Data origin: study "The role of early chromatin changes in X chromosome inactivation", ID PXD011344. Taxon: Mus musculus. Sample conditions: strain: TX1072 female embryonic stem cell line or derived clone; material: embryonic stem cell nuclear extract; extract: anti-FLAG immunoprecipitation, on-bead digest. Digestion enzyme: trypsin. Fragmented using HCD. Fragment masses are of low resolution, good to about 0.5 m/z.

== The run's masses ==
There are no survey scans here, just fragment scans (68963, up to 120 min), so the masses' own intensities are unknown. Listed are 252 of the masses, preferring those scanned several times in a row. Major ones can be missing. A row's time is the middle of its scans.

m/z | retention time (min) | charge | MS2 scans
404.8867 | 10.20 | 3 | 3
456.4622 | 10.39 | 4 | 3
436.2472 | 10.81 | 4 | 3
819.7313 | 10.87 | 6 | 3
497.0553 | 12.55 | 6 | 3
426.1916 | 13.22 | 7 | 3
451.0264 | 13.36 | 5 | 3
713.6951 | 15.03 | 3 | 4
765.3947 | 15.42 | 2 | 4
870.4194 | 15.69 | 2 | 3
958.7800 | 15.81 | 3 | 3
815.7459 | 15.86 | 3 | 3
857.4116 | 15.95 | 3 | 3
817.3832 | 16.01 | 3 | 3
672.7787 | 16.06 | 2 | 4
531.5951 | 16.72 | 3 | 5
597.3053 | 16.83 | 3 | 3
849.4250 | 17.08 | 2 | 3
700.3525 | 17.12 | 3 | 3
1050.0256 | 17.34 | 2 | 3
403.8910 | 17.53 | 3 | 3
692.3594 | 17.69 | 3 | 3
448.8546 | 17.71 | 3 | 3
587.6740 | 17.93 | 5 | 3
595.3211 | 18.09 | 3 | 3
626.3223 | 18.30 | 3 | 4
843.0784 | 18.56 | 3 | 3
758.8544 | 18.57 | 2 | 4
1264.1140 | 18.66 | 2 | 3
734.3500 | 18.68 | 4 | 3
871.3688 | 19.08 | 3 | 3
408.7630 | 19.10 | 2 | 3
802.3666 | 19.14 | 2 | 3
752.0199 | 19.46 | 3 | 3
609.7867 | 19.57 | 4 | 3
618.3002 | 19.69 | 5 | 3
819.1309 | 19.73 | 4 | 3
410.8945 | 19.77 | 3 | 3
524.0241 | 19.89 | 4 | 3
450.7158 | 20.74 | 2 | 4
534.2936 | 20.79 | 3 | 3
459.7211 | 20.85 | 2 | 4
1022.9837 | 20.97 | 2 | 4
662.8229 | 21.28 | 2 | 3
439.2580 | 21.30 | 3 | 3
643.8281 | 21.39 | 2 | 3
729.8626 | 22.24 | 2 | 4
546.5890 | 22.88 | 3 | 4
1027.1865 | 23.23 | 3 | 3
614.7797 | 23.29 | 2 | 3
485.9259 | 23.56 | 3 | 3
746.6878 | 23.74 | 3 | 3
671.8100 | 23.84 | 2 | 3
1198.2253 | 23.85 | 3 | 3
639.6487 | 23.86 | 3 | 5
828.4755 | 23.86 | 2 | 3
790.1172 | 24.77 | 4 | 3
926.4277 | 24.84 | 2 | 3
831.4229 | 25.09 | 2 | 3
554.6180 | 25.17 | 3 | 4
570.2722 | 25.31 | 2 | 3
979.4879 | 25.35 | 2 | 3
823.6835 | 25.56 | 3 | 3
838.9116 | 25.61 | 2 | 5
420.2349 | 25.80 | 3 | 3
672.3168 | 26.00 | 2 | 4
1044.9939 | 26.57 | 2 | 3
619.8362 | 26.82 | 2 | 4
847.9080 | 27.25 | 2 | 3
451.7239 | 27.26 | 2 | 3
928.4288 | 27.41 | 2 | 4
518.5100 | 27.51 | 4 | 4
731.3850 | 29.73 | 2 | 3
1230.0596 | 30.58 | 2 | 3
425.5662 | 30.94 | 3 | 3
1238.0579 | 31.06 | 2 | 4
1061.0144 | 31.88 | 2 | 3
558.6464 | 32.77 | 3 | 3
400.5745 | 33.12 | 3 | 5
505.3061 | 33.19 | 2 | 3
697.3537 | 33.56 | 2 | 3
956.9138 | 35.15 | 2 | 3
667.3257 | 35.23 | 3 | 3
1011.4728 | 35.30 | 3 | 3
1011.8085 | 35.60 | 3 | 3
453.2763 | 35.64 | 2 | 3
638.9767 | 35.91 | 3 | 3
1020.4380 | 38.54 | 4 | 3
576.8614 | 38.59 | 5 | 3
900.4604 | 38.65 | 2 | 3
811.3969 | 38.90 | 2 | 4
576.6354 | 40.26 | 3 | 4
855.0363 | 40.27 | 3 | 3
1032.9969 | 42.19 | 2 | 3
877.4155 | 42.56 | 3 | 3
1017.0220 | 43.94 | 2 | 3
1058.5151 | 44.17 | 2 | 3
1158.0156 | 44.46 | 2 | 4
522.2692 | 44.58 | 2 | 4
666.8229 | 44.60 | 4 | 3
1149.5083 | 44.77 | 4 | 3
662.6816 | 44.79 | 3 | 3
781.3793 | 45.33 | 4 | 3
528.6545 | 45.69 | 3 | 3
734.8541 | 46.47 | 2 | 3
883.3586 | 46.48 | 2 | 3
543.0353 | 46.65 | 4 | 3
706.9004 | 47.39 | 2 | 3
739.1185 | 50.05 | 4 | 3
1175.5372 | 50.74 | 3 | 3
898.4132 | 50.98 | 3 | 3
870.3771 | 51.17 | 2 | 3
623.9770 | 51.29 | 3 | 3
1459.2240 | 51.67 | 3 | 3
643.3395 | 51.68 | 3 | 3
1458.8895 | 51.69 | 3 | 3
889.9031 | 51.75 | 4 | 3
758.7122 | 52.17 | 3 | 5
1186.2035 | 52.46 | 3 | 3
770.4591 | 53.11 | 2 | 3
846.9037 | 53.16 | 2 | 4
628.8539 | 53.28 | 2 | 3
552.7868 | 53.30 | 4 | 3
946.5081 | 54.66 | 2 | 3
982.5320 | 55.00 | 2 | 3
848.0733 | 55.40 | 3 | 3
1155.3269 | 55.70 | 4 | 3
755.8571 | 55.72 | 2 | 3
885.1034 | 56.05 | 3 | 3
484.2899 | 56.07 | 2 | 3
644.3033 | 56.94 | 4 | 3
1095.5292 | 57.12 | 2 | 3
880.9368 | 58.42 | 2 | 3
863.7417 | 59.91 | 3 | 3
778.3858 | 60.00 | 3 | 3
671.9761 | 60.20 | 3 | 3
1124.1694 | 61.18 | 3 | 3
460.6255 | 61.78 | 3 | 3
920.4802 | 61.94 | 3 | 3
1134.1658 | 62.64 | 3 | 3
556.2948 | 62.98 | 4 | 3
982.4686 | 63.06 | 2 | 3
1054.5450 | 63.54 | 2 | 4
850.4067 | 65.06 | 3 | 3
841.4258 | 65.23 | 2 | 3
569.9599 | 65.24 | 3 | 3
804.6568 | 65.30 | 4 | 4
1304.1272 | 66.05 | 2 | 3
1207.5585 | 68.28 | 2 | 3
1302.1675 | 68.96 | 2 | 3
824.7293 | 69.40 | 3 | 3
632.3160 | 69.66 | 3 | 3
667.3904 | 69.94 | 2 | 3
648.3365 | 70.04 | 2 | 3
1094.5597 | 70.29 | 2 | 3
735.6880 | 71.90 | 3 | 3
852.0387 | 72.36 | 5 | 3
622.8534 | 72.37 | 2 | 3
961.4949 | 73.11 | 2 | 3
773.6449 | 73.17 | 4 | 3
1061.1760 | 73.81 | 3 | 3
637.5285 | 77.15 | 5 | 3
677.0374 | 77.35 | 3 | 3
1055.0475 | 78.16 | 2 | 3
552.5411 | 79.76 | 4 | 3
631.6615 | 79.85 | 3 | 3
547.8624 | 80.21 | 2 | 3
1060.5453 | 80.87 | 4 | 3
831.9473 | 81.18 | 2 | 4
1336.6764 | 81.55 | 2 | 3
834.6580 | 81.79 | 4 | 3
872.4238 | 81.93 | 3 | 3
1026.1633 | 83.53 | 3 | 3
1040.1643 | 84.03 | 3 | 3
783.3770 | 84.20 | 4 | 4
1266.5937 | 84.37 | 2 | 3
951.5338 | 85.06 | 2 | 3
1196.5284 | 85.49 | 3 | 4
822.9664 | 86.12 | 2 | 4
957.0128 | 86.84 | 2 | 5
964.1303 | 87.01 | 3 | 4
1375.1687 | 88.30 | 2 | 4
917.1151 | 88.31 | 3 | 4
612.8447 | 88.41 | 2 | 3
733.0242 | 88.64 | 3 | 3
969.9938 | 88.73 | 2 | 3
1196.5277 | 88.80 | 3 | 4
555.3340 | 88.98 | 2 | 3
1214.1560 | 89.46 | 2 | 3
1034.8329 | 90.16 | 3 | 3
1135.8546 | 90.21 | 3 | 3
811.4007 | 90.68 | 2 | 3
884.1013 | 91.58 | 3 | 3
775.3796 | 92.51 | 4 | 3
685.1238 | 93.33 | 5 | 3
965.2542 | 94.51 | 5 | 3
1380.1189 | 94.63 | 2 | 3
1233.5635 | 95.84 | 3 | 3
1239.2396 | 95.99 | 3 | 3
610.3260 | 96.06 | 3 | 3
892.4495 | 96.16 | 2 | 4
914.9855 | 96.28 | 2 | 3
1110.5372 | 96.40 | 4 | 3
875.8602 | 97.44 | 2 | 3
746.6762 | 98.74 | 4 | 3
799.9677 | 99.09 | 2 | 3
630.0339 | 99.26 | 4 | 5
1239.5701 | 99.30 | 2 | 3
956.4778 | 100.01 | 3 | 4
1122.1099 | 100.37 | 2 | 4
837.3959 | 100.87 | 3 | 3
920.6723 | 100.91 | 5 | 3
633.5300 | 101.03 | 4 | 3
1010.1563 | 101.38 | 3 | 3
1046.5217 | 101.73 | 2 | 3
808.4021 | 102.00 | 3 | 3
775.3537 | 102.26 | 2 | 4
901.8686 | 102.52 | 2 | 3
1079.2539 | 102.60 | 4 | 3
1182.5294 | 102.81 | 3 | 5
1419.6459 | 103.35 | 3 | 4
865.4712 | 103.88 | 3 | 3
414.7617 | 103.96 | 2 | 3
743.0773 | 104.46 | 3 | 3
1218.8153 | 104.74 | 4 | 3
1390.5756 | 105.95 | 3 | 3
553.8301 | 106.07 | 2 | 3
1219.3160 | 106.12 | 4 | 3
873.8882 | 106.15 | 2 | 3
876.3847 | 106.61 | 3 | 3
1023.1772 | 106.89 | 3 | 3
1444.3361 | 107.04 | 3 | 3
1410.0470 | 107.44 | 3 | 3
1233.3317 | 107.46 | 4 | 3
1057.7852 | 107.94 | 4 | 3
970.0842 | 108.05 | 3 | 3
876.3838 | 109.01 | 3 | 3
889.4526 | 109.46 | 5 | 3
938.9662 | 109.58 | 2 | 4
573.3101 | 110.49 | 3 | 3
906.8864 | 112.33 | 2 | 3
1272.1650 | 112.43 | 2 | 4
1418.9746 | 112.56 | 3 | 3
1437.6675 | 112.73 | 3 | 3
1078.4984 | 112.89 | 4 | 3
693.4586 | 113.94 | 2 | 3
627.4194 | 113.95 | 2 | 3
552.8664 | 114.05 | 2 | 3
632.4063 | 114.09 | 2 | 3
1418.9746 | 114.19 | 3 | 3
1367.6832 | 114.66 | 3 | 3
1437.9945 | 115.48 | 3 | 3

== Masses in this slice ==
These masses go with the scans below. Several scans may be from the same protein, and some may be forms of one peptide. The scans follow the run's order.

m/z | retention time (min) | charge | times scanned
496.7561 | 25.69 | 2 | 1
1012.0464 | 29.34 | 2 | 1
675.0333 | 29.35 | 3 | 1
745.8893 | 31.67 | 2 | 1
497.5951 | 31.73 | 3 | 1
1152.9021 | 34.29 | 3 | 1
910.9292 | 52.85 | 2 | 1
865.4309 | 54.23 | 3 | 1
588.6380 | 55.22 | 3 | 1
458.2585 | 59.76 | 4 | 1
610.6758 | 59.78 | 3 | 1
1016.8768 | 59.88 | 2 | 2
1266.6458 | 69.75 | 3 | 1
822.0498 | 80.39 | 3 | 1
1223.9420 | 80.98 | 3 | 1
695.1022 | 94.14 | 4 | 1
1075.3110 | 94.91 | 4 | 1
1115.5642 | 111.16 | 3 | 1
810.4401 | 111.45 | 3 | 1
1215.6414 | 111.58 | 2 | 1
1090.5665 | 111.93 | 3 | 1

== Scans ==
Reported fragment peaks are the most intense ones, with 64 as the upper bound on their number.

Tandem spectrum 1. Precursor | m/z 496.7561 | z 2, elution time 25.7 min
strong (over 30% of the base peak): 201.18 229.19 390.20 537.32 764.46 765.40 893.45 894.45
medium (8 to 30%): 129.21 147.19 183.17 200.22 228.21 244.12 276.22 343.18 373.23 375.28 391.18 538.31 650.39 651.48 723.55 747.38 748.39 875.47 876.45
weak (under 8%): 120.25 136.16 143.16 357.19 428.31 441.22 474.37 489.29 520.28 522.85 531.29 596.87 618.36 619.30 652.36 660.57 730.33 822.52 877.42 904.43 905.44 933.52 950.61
Best match: VENLFNEK [very high]
Assignments: 147.19 is y1, 276.22 is y2, 390.20 is y3, 537.32 is y4, 650.39 is y5, 764.46 is y6, 893.45 is y7, 229.19 is b2, 343.18 is b3, 129.21 is y1-H2O, 373.23 is y3-NH3, 520.28 is y4-NH3, 747.38 is y6-NH3, 875.47 is y7-H2O, 876.45 is y7-NH3, 201.18 is a2, 428.31 is a4, 120.25 is immonium F, 391.18 is y3 isotope, 538.31 is y4 isotope, 651.48 is y5 isotope, 748.39 is y6-NH3 isotope, 765.40 is y6 isotope, 877.42 is y7-NH3 isotope, 894.45 is y7 isotope

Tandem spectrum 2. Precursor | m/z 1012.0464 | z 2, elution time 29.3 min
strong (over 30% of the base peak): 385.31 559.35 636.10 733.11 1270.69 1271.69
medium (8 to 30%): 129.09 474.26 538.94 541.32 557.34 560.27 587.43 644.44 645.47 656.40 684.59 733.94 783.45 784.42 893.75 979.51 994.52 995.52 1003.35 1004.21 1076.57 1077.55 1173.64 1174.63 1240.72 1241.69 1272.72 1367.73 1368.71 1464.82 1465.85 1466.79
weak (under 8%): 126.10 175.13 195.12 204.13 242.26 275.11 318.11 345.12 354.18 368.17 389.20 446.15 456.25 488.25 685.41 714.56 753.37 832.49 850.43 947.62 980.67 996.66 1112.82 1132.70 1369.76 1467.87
Best match: LKSTEPPPPPPVPEPANAGK [very high]
Assignments: 204.13 is y2, 275.11 is y3, 389.20 is y4, 557.34 is y6, 783.45 is y8, 979.51 is y10, 1076.57 is y11, 538.94 is y11^2, 1173.64 is y12, 587.43 is y12^2, 1270.69 is y13, 636.10 is y13^2, 1367.73 is y14, 684.59 is y14^2, 1464.82 is y15, 733.11 is y15^2, 242.26 is b2, 559.35 is b5, 656.40 is b6, 753.37 is b7, 850.43 is b8, 947.62 is b9, 1240.72 is b12, 129.09 is y1-H2O, 541.32 is b5-H2O, 832.49 is b8-H2O, 1003.35 is p-H2O^2, 560.27 is b5 isotope, 784.42 is y8 isotope, 980.67 is y10 isotope, 1077.55 is y11 isotope, 1174.63 is y12 isotope, 1241.69 is b12 isotope, 1271.69 is y13 isotope, 1368.71 is y14 isotope, 1465.85 is y15 isotope

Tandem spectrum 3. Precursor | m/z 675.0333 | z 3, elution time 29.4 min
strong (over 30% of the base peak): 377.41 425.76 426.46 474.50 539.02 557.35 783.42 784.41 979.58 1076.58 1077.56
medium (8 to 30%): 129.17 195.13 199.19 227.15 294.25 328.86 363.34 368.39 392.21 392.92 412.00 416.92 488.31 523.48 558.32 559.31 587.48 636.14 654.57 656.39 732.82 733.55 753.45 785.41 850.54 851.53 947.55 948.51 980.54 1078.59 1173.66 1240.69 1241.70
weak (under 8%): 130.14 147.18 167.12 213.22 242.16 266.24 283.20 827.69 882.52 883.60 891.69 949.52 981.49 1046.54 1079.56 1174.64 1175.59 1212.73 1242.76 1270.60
Same neutral mass as scan 2, at another charge and at about the same time. Recurring here: scan 2's y10, y11, y11^2, y12, y12^2, y13, y13^2 and y15^2.
Best match: LKSTEPPPPPPVPEPANAGK [very high]
Assignments: 147.18 is y1, 195.13 is y4^2, 557.35 is y6, 783.42 is y8, 392.21 is y8^2, 882.52 is y9, 979.58 is y10, 1076.58 is y11, 539.02 is y11^2, 1173.66 is y12, 587.48 is y12^2, 1270.60 is y13, 636.14 is y13^2, 732.82 is y15^2, 891.69 is y18^2, 242.16 is b2, 656.39 is b6, 328.86 is b6^2, 753.45 is b7, 377.41 is b7^2, 850.54 is b8, 425.76 is b8^2, 947.55 is b9, 474.50 is b9^2, 1240.69 is b12, 129.17 is y1-H2O, 558.32 is y6 isotope, 784.41 is y8 isotope, 883.60 is y9 isotope, 980.54 is y10 isotope, 1077.56 is y11 isotope, 1174.64 is y12 isotope, 1241.70 is b12 isotope

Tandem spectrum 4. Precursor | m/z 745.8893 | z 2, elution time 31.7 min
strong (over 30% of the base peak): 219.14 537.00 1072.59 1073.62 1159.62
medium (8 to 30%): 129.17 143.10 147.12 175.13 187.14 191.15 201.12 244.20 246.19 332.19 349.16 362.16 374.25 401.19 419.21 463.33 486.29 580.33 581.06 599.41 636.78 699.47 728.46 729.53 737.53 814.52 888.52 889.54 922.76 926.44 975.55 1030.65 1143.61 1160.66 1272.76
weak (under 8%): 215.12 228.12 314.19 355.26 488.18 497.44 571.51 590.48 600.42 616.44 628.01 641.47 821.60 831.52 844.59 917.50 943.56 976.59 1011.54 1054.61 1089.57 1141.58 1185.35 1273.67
Best match: SMLSPSGSCGPIKVK [very high]
Assignments: 147.12 is y1, 246.19 is y2, 374.25 is y3, 641.47 is y6, 831.52 is y8, 888.52 is y9, 975.55 is y10, 1072.59 is y11, 537.00 is y11^2, 1159.62 is y12, 580.33 is y12^2, 1272.76 is y13, 636.78 is y13^2, 219.14 is b2, 332.19 is b3, 419.21 is b4, 129.17 is y1-H2O, 228.12 is y2-H2O, 814.52 is y8-NH3, 1054.61 is y11-H2O, 1141.58 is y12-H2O, 571.51 is y12-H2O^2, 628.01 is y13-H2O^2, 201.12 is b2-H2O, 314.19 is b3-H2O, 401.19 is b4-H2O, 191.15 is a2, 1089.57 is a12, 889.54 is y9 isotope, 976.59 is y10 isotope, 1073.62 is y11 isotope, 1160.66 is y12 isotope, 1273.67 is y13 isotope

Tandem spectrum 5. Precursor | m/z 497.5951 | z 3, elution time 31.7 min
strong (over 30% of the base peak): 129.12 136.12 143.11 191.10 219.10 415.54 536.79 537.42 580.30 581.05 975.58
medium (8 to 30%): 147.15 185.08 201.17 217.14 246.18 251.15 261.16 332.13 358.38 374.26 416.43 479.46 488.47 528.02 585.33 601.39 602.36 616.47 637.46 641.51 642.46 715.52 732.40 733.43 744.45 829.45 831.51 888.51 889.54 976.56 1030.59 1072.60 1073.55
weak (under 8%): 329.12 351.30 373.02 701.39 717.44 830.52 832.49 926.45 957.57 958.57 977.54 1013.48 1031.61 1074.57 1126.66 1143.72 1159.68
Same neutral mass as scan 4, at another charge and at about the same time. Recurring here: that scan's y6, y8, y9, y10, y11, y11^2, y12 and y12^2.
Best match: SMLSPSGSCGPIKVK [very high]
Assignments: 147.15 is y1, 246.18 is y2, 374.26 is y3, 641.51 is y6, 744.45 is y7, 373.02 is y7^2, 831.51 is y8, 888.51 is y9, 975.58 is y10, 488.47 is y10^2, 1072.60 is y11, 536.79 is y11^2, 358.38 is y11^3, 1159.68 is y12, 580.30 is y12^2, 219.10 is b2, 332.13 is b3, 129.12 is y1-H2O, 957.57 is y10-H2O, 479.46 is y10-H2O^2, 528.02 is y11-H2O^2, 585.33 is b6-H2O, 191.10 is a2, 832.49 is y8 isotope, 889.54 is y9 isotope, 976.56 is y10 isotope, 1073.55 is y11 isotope

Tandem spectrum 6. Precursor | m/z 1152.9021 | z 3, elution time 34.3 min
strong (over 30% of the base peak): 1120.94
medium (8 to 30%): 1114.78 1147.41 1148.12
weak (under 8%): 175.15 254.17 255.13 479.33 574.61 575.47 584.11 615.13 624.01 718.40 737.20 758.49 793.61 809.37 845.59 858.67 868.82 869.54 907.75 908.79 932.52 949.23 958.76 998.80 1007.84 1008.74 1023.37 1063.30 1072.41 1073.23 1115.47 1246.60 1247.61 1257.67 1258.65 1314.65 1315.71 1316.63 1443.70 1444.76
Best match: RPRS[+79.9663]PGSNSKVPEIEVTVEGPNNSSPQTSAVR [moderate] / RPRSPGS[+79.9663]NSKVPEIEVTVEGPNNSSPQTSAVR [very low] / RPRSPGSNS[+79.9663]KVPEIEVTVEGPNNSSPQTSAVR [very low]
Positional isomers that this scan does not fully resolve.
Assignments (first sequence): 175.15 is y1, 758.49 is y7, 1314.65 is y13, 1443.70 is y14, 254.17 is b2, 1246.60 is b11, 907.75 is b16^2, 1007.84 is b18^2, 479.33 is b4-H3PO4, 858.67 is b16-H3PO4^2, 958.76 is b18-H3PO4^2, 1023.37 is b19-H3PO4^2, 1247.61 is b11 isotope, 1444.76 is y14 isotope

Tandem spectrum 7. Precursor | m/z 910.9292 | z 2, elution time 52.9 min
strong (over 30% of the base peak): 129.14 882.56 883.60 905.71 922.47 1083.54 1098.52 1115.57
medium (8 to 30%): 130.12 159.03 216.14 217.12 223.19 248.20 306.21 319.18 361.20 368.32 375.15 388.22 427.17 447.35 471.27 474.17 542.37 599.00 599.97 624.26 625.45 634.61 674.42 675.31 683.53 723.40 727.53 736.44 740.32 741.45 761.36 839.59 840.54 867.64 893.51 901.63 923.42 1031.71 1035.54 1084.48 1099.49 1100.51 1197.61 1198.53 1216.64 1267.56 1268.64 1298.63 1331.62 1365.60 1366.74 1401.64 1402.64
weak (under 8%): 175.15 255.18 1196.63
Best match: SKGFGFVCFSSPEEATK [very high]
Assignments: 248.20 is y2, 319.18 is y3, 674.42 is y6, 761.36 is y7, 1098.52 is y10, 1197.61 is y11, 1401.64 is y13, 867.64 is y16^2, 216.14 is b2, 624.26 is b6, 723.40 is b7, 129.14 is y1-H2O, 255.18 is b3-H2O, 675.31 is y6 isotope, 1099.49 is y10 isotope, 1198.53 is y11 isotope, 1402.64 is y13 isotope

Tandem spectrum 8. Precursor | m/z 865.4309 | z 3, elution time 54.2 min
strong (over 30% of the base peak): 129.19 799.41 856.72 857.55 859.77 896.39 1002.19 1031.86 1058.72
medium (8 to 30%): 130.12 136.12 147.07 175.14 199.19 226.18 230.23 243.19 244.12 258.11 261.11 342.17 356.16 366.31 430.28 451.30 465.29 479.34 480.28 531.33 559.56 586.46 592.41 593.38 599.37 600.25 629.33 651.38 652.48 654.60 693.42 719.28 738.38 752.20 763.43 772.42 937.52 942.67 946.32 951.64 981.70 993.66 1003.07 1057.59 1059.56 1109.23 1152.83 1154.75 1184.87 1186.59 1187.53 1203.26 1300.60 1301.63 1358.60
Best match: ILDHLTMIDNKNESELEAHLCR [very high]
Assignments: 175.14 is y1, 599.37 is y5, 1057.59 is y9, 1186.59 is y10, 1300.60 is y11, 951.64 is y16^2, 1002.19 is y17^2, 1058.72 is y18^2, 1184.87 is y20^2, 342.17 is b3, 479.34 is b4, 592.41 is b5, 693.42 is b6, 937.52 is b8, 261.11 is y2-NH3, 199.19 is a2, 451.30 is a4, 859.77 is p-H2O^3, 1187.53 is y10 isotope, 1301.63 is y11 isotope

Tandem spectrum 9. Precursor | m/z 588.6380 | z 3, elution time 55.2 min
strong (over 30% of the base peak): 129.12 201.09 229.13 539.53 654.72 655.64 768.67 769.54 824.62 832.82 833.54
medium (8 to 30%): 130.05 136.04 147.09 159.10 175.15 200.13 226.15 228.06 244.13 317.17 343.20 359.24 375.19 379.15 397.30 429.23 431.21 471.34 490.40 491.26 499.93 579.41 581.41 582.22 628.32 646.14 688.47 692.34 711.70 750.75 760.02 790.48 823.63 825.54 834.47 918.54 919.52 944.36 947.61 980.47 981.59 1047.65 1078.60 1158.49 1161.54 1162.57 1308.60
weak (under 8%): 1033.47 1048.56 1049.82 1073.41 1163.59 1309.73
Compared with scan 1, the neutral mass is about 771.39 Da heavier. The peaks in common include that scan's b2, b3 and y1. Moved by the same mass: that scan's y2 to 1047.65 (y10 here), y3 to 1161.54 (y11 here), y4 to 1308.60 (y12 here).
Best match: VENLFNEKCGEALGLK [very high]
Assignments: 147.09 is y1, 317.17 is y3, 159.10 is y3^2, 790.48 is y8, 918.54 is y9, 1047.65 is y10, 1161.54 is y11, 581.41 is y11^2, 1308.60 is y12, 654.72 is y12^2, 711.70 is y13^2, 768.67 is y14^2, 832.82 is y15^2, 229.13 is b2, 343.20 is b3, 539.53 is b9^2, 129.12 is y1-H2O, 201.09 is a2, 919.52 is y9 isotope, 1048.56 is y10 isotope, 1162.57 is y11 isotope, 1309.73 is y12 isotope

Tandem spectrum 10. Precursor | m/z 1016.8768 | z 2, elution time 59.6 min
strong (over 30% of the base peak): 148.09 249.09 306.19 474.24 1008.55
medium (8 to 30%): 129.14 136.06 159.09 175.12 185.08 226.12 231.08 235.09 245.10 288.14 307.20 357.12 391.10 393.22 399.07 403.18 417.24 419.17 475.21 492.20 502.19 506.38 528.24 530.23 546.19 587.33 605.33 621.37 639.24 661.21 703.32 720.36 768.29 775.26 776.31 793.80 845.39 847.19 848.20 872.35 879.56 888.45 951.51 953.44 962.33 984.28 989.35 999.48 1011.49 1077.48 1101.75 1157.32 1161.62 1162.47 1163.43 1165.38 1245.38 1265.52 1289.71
Best match: YAALSVDGEDEDEGDDCTE [very high]
Assignments: 148.09 is y1, 249.09 is y2, 639.24 is y6, 768.29 is y7, 235.09 is b2, 306.19 is b3, 419.17 is b4, 506.38 is b5, 605.33 is b6, 720.36 is b7, 1265.52 is b12, 231.08 is y2-H2O, 288.14 is b3-H2O, 587.33 is b6-H2O, 888.45 is b9-H2O

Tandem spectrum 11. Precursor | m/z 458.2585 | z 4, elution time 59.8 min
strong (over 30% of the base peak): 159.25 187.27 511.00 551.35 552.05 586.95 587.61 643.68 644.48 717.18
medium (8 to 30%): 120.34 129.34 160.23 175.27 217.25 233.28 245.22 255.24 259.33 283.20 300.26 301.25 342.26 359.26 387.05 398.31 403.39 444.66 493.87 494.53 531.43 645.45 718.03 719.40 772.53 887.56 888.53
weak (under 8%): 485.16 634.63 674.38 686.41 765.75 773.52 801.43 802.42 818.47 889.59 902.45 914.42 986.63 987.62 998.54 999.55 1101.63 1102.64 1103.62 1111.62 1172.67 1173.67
Best match: SVNPFLADVDKLKLDR [very high]
Assignments: 175.27 is y1, 403.39 is y3, 531.43 is y4, 772.53 is y6, 387.05 is y6^2, 887.56 is y7, 444.66 is y7^2, 986.63 is y8, 493.87 is y8^2, 1101.63 is y9, 551.35 is y9^2, 1172.67 is y10, 586.95 is y10^2, 643.68 is y11^2, 717.18 is y12^2, 765.75 is y13^2, 511.00 is y13^3, 187.27 is b2, 301.25 is b3, 398.31 is b4, 634.63 is y11-H2O^2, 283.20 is b3-H2O, 159.25 is a2, 120.34 is immonium F, 773.52 is y6 isotope, 888.53 is y7 isotope, 987.62 is y8 isotope, 1102.64 is y9 isotope, 1173.67 is y10 isotope

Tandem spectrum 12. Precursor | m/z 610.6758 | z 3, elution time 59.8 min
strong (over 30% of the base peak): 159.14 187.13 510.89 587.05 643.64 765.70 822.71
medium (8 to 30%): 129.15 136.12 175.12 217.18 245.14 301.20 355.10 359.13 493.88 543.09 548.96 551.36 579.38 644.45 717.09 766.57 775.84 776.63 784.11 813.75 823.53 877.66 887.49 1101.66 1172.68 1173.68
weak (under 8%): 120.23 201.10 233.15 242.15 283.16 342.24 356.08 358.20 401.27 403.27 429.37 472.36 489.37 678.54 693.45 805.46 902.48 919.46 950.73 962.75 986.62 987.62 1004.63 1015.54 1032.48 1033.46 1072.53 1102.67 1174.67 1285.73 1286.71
The same neutral mass as scan 11, at another charge and at about the same time. Shared peaks include that scan's y9, y9^2, y10, y10^2, y11^2, y12^2, y13^2 and y13^3.
Best match: SVNPFLADVDKLKLDR [very high]
Assignments: 175.12 is y1, 403.27 is y3, 644.45 is y5, 887.49 is y7, 986.62 is y8, 493.88 is y8^2, 1101.66 is y9, 551.36 is y9^2, 1172.68 is y10, 587.05 is y10^2, 1285.73 is y11, 643.64 is y11^2, 717.09 is y12^2, 765.70 is y13^2, 510.89 is y13^3, 822.71 is y14^2, 548.96 is y14^3, 187.13 is b2, 301.20 is b3, 283.16 is b3-H2O, 159.14 is a2, 120.23 is immonium F, 987.62 is y8 isotope, 1102.67 is y9 isotope, 1173.68 is y10 isotope, 1286.71 is y11 isotope

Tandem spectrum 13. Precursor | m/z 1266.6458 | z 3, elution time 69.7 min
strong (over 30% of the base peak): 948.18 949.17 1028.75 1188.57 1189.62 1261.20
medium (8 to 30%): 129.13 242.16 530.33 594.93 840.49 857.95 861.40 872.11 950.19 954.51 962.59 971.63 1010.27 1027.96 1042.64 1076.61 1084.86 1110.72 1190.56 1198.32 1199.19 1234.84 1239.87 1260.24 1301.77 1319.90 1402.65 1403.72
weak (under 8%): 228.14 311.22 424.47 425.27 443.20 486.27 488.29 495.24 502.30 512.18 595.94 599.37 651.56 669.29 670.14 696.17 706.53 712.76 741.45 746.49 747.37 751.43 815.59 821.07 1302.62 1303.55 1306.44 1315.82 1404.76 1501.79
Best match: KINSSPNVNTTASGVEDLNIIQVTIPDDDNERLSK at M+1 [high]
Assignments: 746.49 is y6, 861.40 is y7, 1188.57 is y10, 594.93 is y10^2, 1301.77 is y11, 1402.65 is y12, 1501.79 is y13, 751.43 is y13^2, 815.59 is y14^2, 872.11 is y15^2, 948.18 is y26^3, 242.16 is b2, 443.20 is b4, 530.33 is b5, 741.45 is b7, 840.49 is b8, 954.51 is b9, 857.95 is b17^2, 971.63 is b19^2, 1027.96 is b20^2, 1084.86 is b21^2, 1198.32 is b23^2, 129.13 is y1-H2O, 486.27 is y4-NH3, 962.59 is b19-H2O^2, 1239.87 is b24-H2O^2, 502.30 is a5, 599.37 is a6, 1260.24 is p-H2O^3, 1189.62 is y10 isotope, 1302.62 is y11 isotope, 1403.72 is y12 isotope

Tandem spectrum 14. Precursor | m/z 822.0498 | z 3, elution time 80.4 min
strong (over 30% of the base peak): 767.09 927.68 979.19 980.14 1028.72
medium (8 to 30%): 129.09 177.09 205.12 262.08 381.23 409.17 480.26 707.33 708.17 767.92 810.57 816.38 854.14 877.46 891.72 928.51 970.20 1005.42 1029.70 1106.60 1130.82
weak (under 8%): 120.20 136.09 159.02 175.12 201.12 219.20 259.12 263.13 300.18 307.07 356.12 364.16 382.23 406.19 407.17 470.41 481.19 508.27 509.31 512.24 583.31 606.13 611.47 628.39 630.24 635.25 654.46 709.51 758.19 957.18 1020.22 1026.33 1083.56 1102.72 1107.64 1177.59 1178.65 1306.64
Best match: GFGFVCFSSPEEATKAVTEMNGR [very high]
Assignments: 175.12 is y1, 707.33 is y6, 877.46 is y8, 1005.42 is y9, 1106.60 is y10, 1177.59 is y11, 1306.64 is y12, 767.09 is y14^2, 810.57 is y15^2, 854.14 is y16^2, 927.68 is y17^2, 979.19 is y18^2, 1028.72 is y19^2, 1130.82 is y21^2, 205.12 is b2, 262.08 is b3, 409.17 is b4, 508.27 is b5, 970.20 is y18-H2O^2, 635.25 is b12-H2O^2, 177.09 is a2, 381.23 is a4, 480.26 is a5, 583.31 is a6, 816.38 is p-H2O^3, 120.20 is immonium F, 1107.64 is y10 isotope, 1178.65 is y11 isotope

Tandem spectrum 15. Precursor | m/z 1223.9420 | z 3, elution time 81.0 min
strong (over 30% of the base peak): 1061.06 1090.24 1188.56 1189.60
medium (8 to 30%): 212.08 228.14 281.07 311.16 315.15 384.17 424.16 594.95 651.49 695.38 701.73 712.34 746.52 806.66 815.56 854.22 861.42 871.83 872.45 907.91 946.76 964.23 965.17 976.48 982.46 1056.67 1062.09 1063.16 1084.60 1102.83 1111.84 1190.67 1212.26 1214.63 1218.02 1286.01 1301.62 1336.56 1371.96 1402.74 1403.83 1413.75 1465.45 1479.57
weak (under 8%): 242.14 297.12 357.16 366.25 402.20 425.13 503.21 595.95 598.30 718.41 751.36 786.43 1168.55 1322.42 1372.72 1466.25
Best match: INSSPNVNTTASGVEDLN[+0.9840]IIQVTIPDDDNERLSK [low] / INSSPNVNTTASGVEDLNIIQ[+0.9840]VTIPDDDNERLSK [very low] / INSSPNVN[+0.9840]TTASGVEDLNIIQVTIPDDDNERLSK [very low] / INSSPNVNTTASGVEDLNIIQVTIPDDDNERLSK at M+1 [very low]
Assignments (first sequence): 503.21 is y4, 746.52 is y6, 861.42 is y7, 976.48 is y8, 1188.56 is y10, 594.95 is y10^2, 1301.62 is y11, 651.49 is y11^2, 1402.74 is y12, 751.36 is y13^2, 815.56 is y14^2, 1286.01 is y23^2, 1479.57 is y27^2, 1090.24 is y30^3, 228.14 is b2, 315.15 is b3, 402.20 is b4, 712.34 is b7, 907.91 is b18^2, 1413.75 is y26-H2O^2, 297.12 is b3-H2O, 384.17 is b4-H2O, 1168.55 is b12-H2O, 695.38 is b7-NH3 or y18^3, 1218.02 is p-H2O^3, 1189.60 is y10 isotope, 1403.83 is y12 isotope

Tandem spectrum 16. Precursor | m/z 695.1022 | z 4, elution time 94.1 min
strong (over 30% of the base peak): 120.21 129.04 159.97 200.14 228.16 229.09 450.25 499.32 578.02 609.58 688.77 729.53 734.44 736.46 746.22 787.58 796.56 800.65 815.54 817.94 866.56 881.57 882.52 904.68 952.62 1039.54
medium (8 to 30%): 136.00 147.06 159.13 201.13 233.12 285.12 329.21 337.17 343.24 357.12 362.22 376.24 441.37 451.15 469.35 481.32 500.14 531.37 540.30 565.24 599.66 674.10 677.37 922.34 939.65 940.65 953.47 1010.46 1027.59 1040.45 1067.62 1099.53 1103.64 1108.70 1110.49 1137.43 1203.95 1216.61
Best match: NLDKSIDNKALYDTFSAFGNILSCK [very high]
Assignments: 147.06 is y1, 337.17 is y3, 450.25 is y4, 677.37 is y6, 734.44 is y7, 881.57 is y8, 441.37 is y8^2, 952.62 is y9, 1039.54 is y10, 939.65 is y17^2, 1110.49 is y20^2, 228.16 is b2, 343.24 is b3, 688.77 is b12^2, 746.22 is b13^2, 796.56 is b14^2, 531.37 is b14^3, 609.58 is b16^3, 129.04 is y1-H2O, 233.12 is y2-NH3, 540.30 is b5-H2O, 1010.46 is b9-H2O, 787.58 is b14-H2O^2, 904.68 is b16-H2O^2, 200.14 is a2, 120.21 is immonium F, 136.00 is immonium Y, 451.15 is y4 isotope, 882.52 is y8 isotope, 953.47 is y9 isotope, 1040.45 is y10 isotope

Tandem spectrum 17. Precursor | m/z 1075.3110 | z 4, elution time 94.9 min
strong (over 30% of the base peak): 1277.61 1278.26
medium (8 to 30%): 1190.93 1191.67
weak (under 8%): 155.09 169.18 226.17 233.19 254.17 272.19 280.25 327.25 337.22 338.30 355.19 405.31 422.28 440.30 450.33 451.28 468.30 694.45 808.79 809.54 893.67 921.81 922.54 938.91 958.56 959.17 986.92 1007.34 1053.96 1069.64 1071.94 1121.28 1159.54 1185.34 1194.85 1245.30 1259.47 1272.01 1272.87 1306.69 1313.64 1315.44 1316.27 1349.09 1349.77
Best match: GPVTIPYPLFQ[+0.9840]SHVEDLYVEGLPEGIPFRRPSTYGIPR [very low] / GPVTIPYPLFQSHVEDLYVEGLPEGIPFRR[+0.9840]PSTYGIPR [very low] / GPVTIPYPLFQSHVEDLYVEGLPEGIPFR[+0.9840]RPSTYGIPR [very low] / GPVTIPYPLFQSHVEDLYVEGLPEGIPFRRPSTYGIPR at M+1 [very low]
Assignments (first sequence): 1349.77 is y11, 1007.34 is y18^2, 1259.47 is y22^2, 1190.93 is y31^3, 1315.44 is y34^3, 155.09 is b2, 355.19 is b4, 468.30 is b5, 1277.61 is b23^2, 337.22 is b4-H2O, 450.33 is b5-H2O, 440.30 is a5, 451.28 is b5-H2O isotope

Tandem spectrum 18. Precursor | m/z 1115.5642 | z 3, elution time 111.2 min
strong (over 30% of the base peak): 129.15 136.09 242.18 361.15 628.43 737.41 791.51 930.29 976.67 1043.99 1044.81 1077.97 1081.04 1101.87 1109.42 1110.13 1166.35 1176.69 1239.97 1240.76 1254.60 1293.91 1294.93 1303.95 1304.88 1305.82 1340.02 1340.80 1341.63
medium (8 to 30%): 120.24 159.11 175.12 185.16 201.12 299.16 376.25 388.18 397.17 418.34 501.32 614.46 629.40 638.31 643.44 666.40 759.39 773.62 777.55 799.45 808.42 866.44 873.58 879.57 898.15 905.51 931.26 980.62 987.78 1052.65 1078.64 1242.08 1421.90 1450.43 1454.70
Best match: LKGFGYAEFEDLDSLLSALSLN[+0.9840]EESLGNRR [low] / LKGFGYAEFEDLDSLLSALSLNEESLGNRR at M+1 [very low] / LKGFGYAEFEDLDSLLSALSLNEESLGN[+0.9840]RR [very low]
Assignments (first sequence): 175.12 is y1, 930.29 is y17^2, 987.78 is y18^2, 1044.81 is y19^2, 1101.87 is y20^2, 1166.35 is y21^2, 1239.97 is y22^2, 1304.88 is y23^2, 1340.02 is y24^2, 1421.90 is y25^2, 1450.43 is y26^2, 1077.97 is y29^3, 242.18 is b2, 299.16 is b3, 666.40 is b6, 737.41 is b7, 866.44 is b8, 418.34 is a4, 638.31 is y11^2 or a6, 120.24 is immonium F, 136.09 is immonium Y

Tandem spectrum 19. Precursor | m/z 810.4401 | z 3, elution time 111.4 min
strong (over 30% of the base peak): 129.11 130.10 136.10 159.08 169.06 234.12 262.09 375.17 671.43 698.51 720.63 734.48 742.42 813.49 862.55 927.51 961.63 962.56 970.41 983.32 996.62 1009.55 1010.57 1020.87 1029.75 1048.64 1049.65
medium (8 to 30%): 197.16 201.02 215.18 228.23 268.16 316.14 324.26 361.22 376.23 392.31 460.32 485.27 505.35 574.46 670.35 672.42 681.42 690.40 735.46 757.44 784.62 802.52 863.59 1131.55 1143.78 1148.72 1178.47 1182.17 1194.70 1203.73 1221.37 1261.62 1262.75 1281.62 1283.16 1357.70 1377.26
Best match: NFLPILFNLYGQPVAAGEAAAPR [very high]
Assignments: 485.27 is y5, 671.43 is y7, 742.42 is y8, 813.49 is y9, 1009.55 is y11, 505.35 is y11^2, 1194.70 is y13, 1357.70 is y14, 262.09 is b2, 375.17 is b3, 698.51 is b6, 681.42 is b6-NH3, 234.12 is a2, 670.35 is y14-H2O^2 or a6, 136.10 is immonium Y, 376.23 is b3 isotope, 672.42 is y7 isotope, 1010.57 is y11 isotope

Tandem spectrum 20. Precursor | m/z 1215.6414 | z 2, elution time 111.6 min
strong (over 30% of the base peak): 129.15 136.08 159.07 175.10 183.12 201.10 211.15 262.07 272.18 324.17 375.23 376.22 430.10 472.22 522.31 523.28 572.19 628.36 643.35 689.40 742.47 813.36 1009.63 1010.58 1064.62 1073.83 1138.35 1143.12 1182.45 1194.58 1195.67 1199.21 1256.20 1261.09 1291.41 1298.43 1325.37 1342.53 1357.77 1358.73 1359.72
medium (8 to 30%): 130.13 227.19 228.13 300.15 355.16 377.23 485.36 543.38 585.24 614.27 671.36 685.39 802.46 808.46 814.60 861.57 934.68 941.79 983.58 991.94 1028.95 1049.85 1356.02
Compared with scan 19, the neutral mass is about 0.97 Da heavier. Recurring here: that scan's b3, y5, y7, y8, y9, y11, y13 and y14.
Best match: NFLPILFN[+0.9840]LYGQPVAAGEAAAPR [low] / NFLPILFNLYGQ[+0.9840]PVAAGEAAAPR [low]
Positional isomers that this scan does not fully resolve.
Assignments (first sequence): 175.10 is y1, 272.18 is y2, 485.36 is y5, 614.27 is y6, 671.36 is y7, 742.47 is y8, 813.36 is y9, 1009.63 is y11, 1194.58 is y13, 1357.77 is y14, 1028.95 is y20^2, 262.07 is b2, 375.23 is b3, 472.22 is b4, 585.24 is b5, 1073.83 is b9, 136.08 is immonium Y, 1010.58 is y11 isotope, 1195.67 is y13 isotope

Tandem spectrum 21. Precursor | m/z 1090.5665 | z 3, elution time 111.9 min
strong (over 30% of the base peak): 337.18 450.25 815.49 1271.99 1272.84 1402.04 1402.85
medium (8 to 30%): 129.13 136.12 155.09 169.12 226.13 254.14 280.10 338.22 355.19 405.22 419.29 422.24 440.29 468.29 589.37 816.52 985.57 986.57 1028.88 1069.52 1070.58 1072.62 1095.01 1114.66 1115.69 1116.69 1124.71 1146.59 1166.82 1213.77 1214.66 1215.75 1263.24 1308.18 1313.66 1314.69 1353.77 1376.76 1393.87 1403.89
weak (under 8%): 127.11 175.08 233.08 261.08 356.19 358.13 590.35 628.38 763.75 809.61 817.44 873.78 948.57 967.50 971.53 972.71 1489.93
Best match: GPVTIPYPLFQSHVEDLYVEGLPEGIPFR [very high]
Assignments: 175.08 is y1, 419.29 is y3, 589.37 is y5, 815.49 is y7, 985.57 is y9, 1114.66 is y10, 1376.76 is y12, 1489.93 is y13, 1166.82 is y20^2, 1271.99 is y22^2, 1402.04 is y24^2, 972.71 is y25^3, 155.09 is b2, 254.14 is b3, 355.19 is b4, 468.29 is b5, 967.50 is y9-H2O, 337.18 is b4-H2O, 450.25 is b5-H2O, 1069.52 is b19-H2O^2, 127.11 is a2, 226.13 is a3, 440.29 is a5, 1028.88 is y18^2 or b18^2, 1213.77 is y11 or b11, 136.12 is immonium Y, 816.52 is y7 isotope, 986.57 is y9 isotope, 1115.69 is y10 isotope

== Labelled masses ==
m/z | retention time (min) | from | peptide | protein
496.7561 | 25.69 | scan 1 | VENLFNEK | Gtf2i
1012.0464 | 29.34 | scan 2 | LKSTEPPPPPPVPEPANAGK | Gtf2i
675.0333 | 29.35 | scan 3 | LKSTEPPPPPPVPEPANAGK | Gtf2i
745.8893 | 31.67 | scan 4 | SMLSPSGSCGPIKVK | Gtf2i
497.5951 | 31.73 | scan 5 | SMLSPSGSCGPIKVK | Gtf2i
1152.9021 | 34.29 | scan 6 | RPRS[+79.9663]PGSNSKVPEIEVTVEGPNNSSPQTSAVR (site uncertain) | Gtf2i
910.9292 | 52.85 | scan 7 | SKGFGFVCFSSPEEATK | Pabpc1 (or a close relative)
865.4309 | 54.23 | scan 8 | ILDHLTMIDNKNESELEAHLCR | Ckap5
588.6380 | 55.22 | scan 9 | VENLFNEKCGEALGLK | Gtf2i
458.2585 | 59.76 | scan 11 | SVNPFLADVDKLKLDR | Ckap5
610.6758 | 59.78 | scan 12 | SVNPFLADVDKLKLDR | Ckap5
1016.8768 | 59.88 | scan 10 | YAALSVDGEDEDEGDDCTE | Eif4b
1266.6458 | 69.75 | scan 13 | KINSSPNVNTTASGVEDLNIIQVTIPDDDNERLSK at M+1 | Gtf2i
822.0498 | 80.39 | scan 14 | GFGFVCFSSPEEATKAVTEMNGR | Pabpc1 (or a close relative)
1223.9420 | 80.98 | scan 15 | INSSPNVNTTASGVEDLN[+0.9840]IIQVTIPDDDNERLSK (only a guess) | Gtf2i, if the peptide is right
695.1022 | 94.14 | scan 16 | NLDKSIDNKALYDTFSAFGNILSCK | Pabpc1
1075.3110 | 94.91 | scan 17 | GPVTIPYPLFQ[+0.9840]SHVEDLYVEGLPEGIPFRRPSTYGIPR (only a guess) | Gtf2i, if the peptide is right
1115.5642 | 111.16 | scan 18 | LKGFGYAEFEDLDSLLSALSLN[+0.9840]EESLGNRR (modification uncertain) | Eif4b
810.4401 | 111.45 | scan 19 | NFLPILFNLYGQPVAAGEAAAPR | Rrp12
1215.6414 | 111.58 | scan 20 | NFLPILFN[+0.9840]LYGQPVAAGEAAAPR (site uncertain) | Rrp12
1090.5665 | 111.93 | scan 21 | GPVTIPYPLFQSHVEDLYVEGLPEGIPFR | Gtf2i

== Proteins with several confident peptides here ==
- Scans 1, 2, 3, 4, 5, 6, 9, 13 and 21: 7 peptides of General transcription factor II-I (Gtf2i, Q9ESZ8). These scans cover residues 207-221, 324-343, 381-409, 671-702, 737-752 and 827-861 of its 998 residues. Scans 15 and 17 may belong here too.
- Scans 7, 14 and 16: 3 peptides of Polyadenylate-binding protein 1 (Pabpc1, P29341). These scans cover residues 105-129 and 332-356 of its 636 residues. 2 of the peptides could also come from a close relative.
- Scans 8, 11 and 12: 2 peptides of Cytoskeleton-associated protein 5 (Ckap5, A2AGT5). These scans cover residues 474-489 and 1775-1796 of its 2032 residues.
- Scans 10 and 18: 2 peptides of Eukaryotic translation initiation factor 4B (Eif4b, Q8BGD9). These scans cover residues 136-165 and 593-611 of its 611 residues.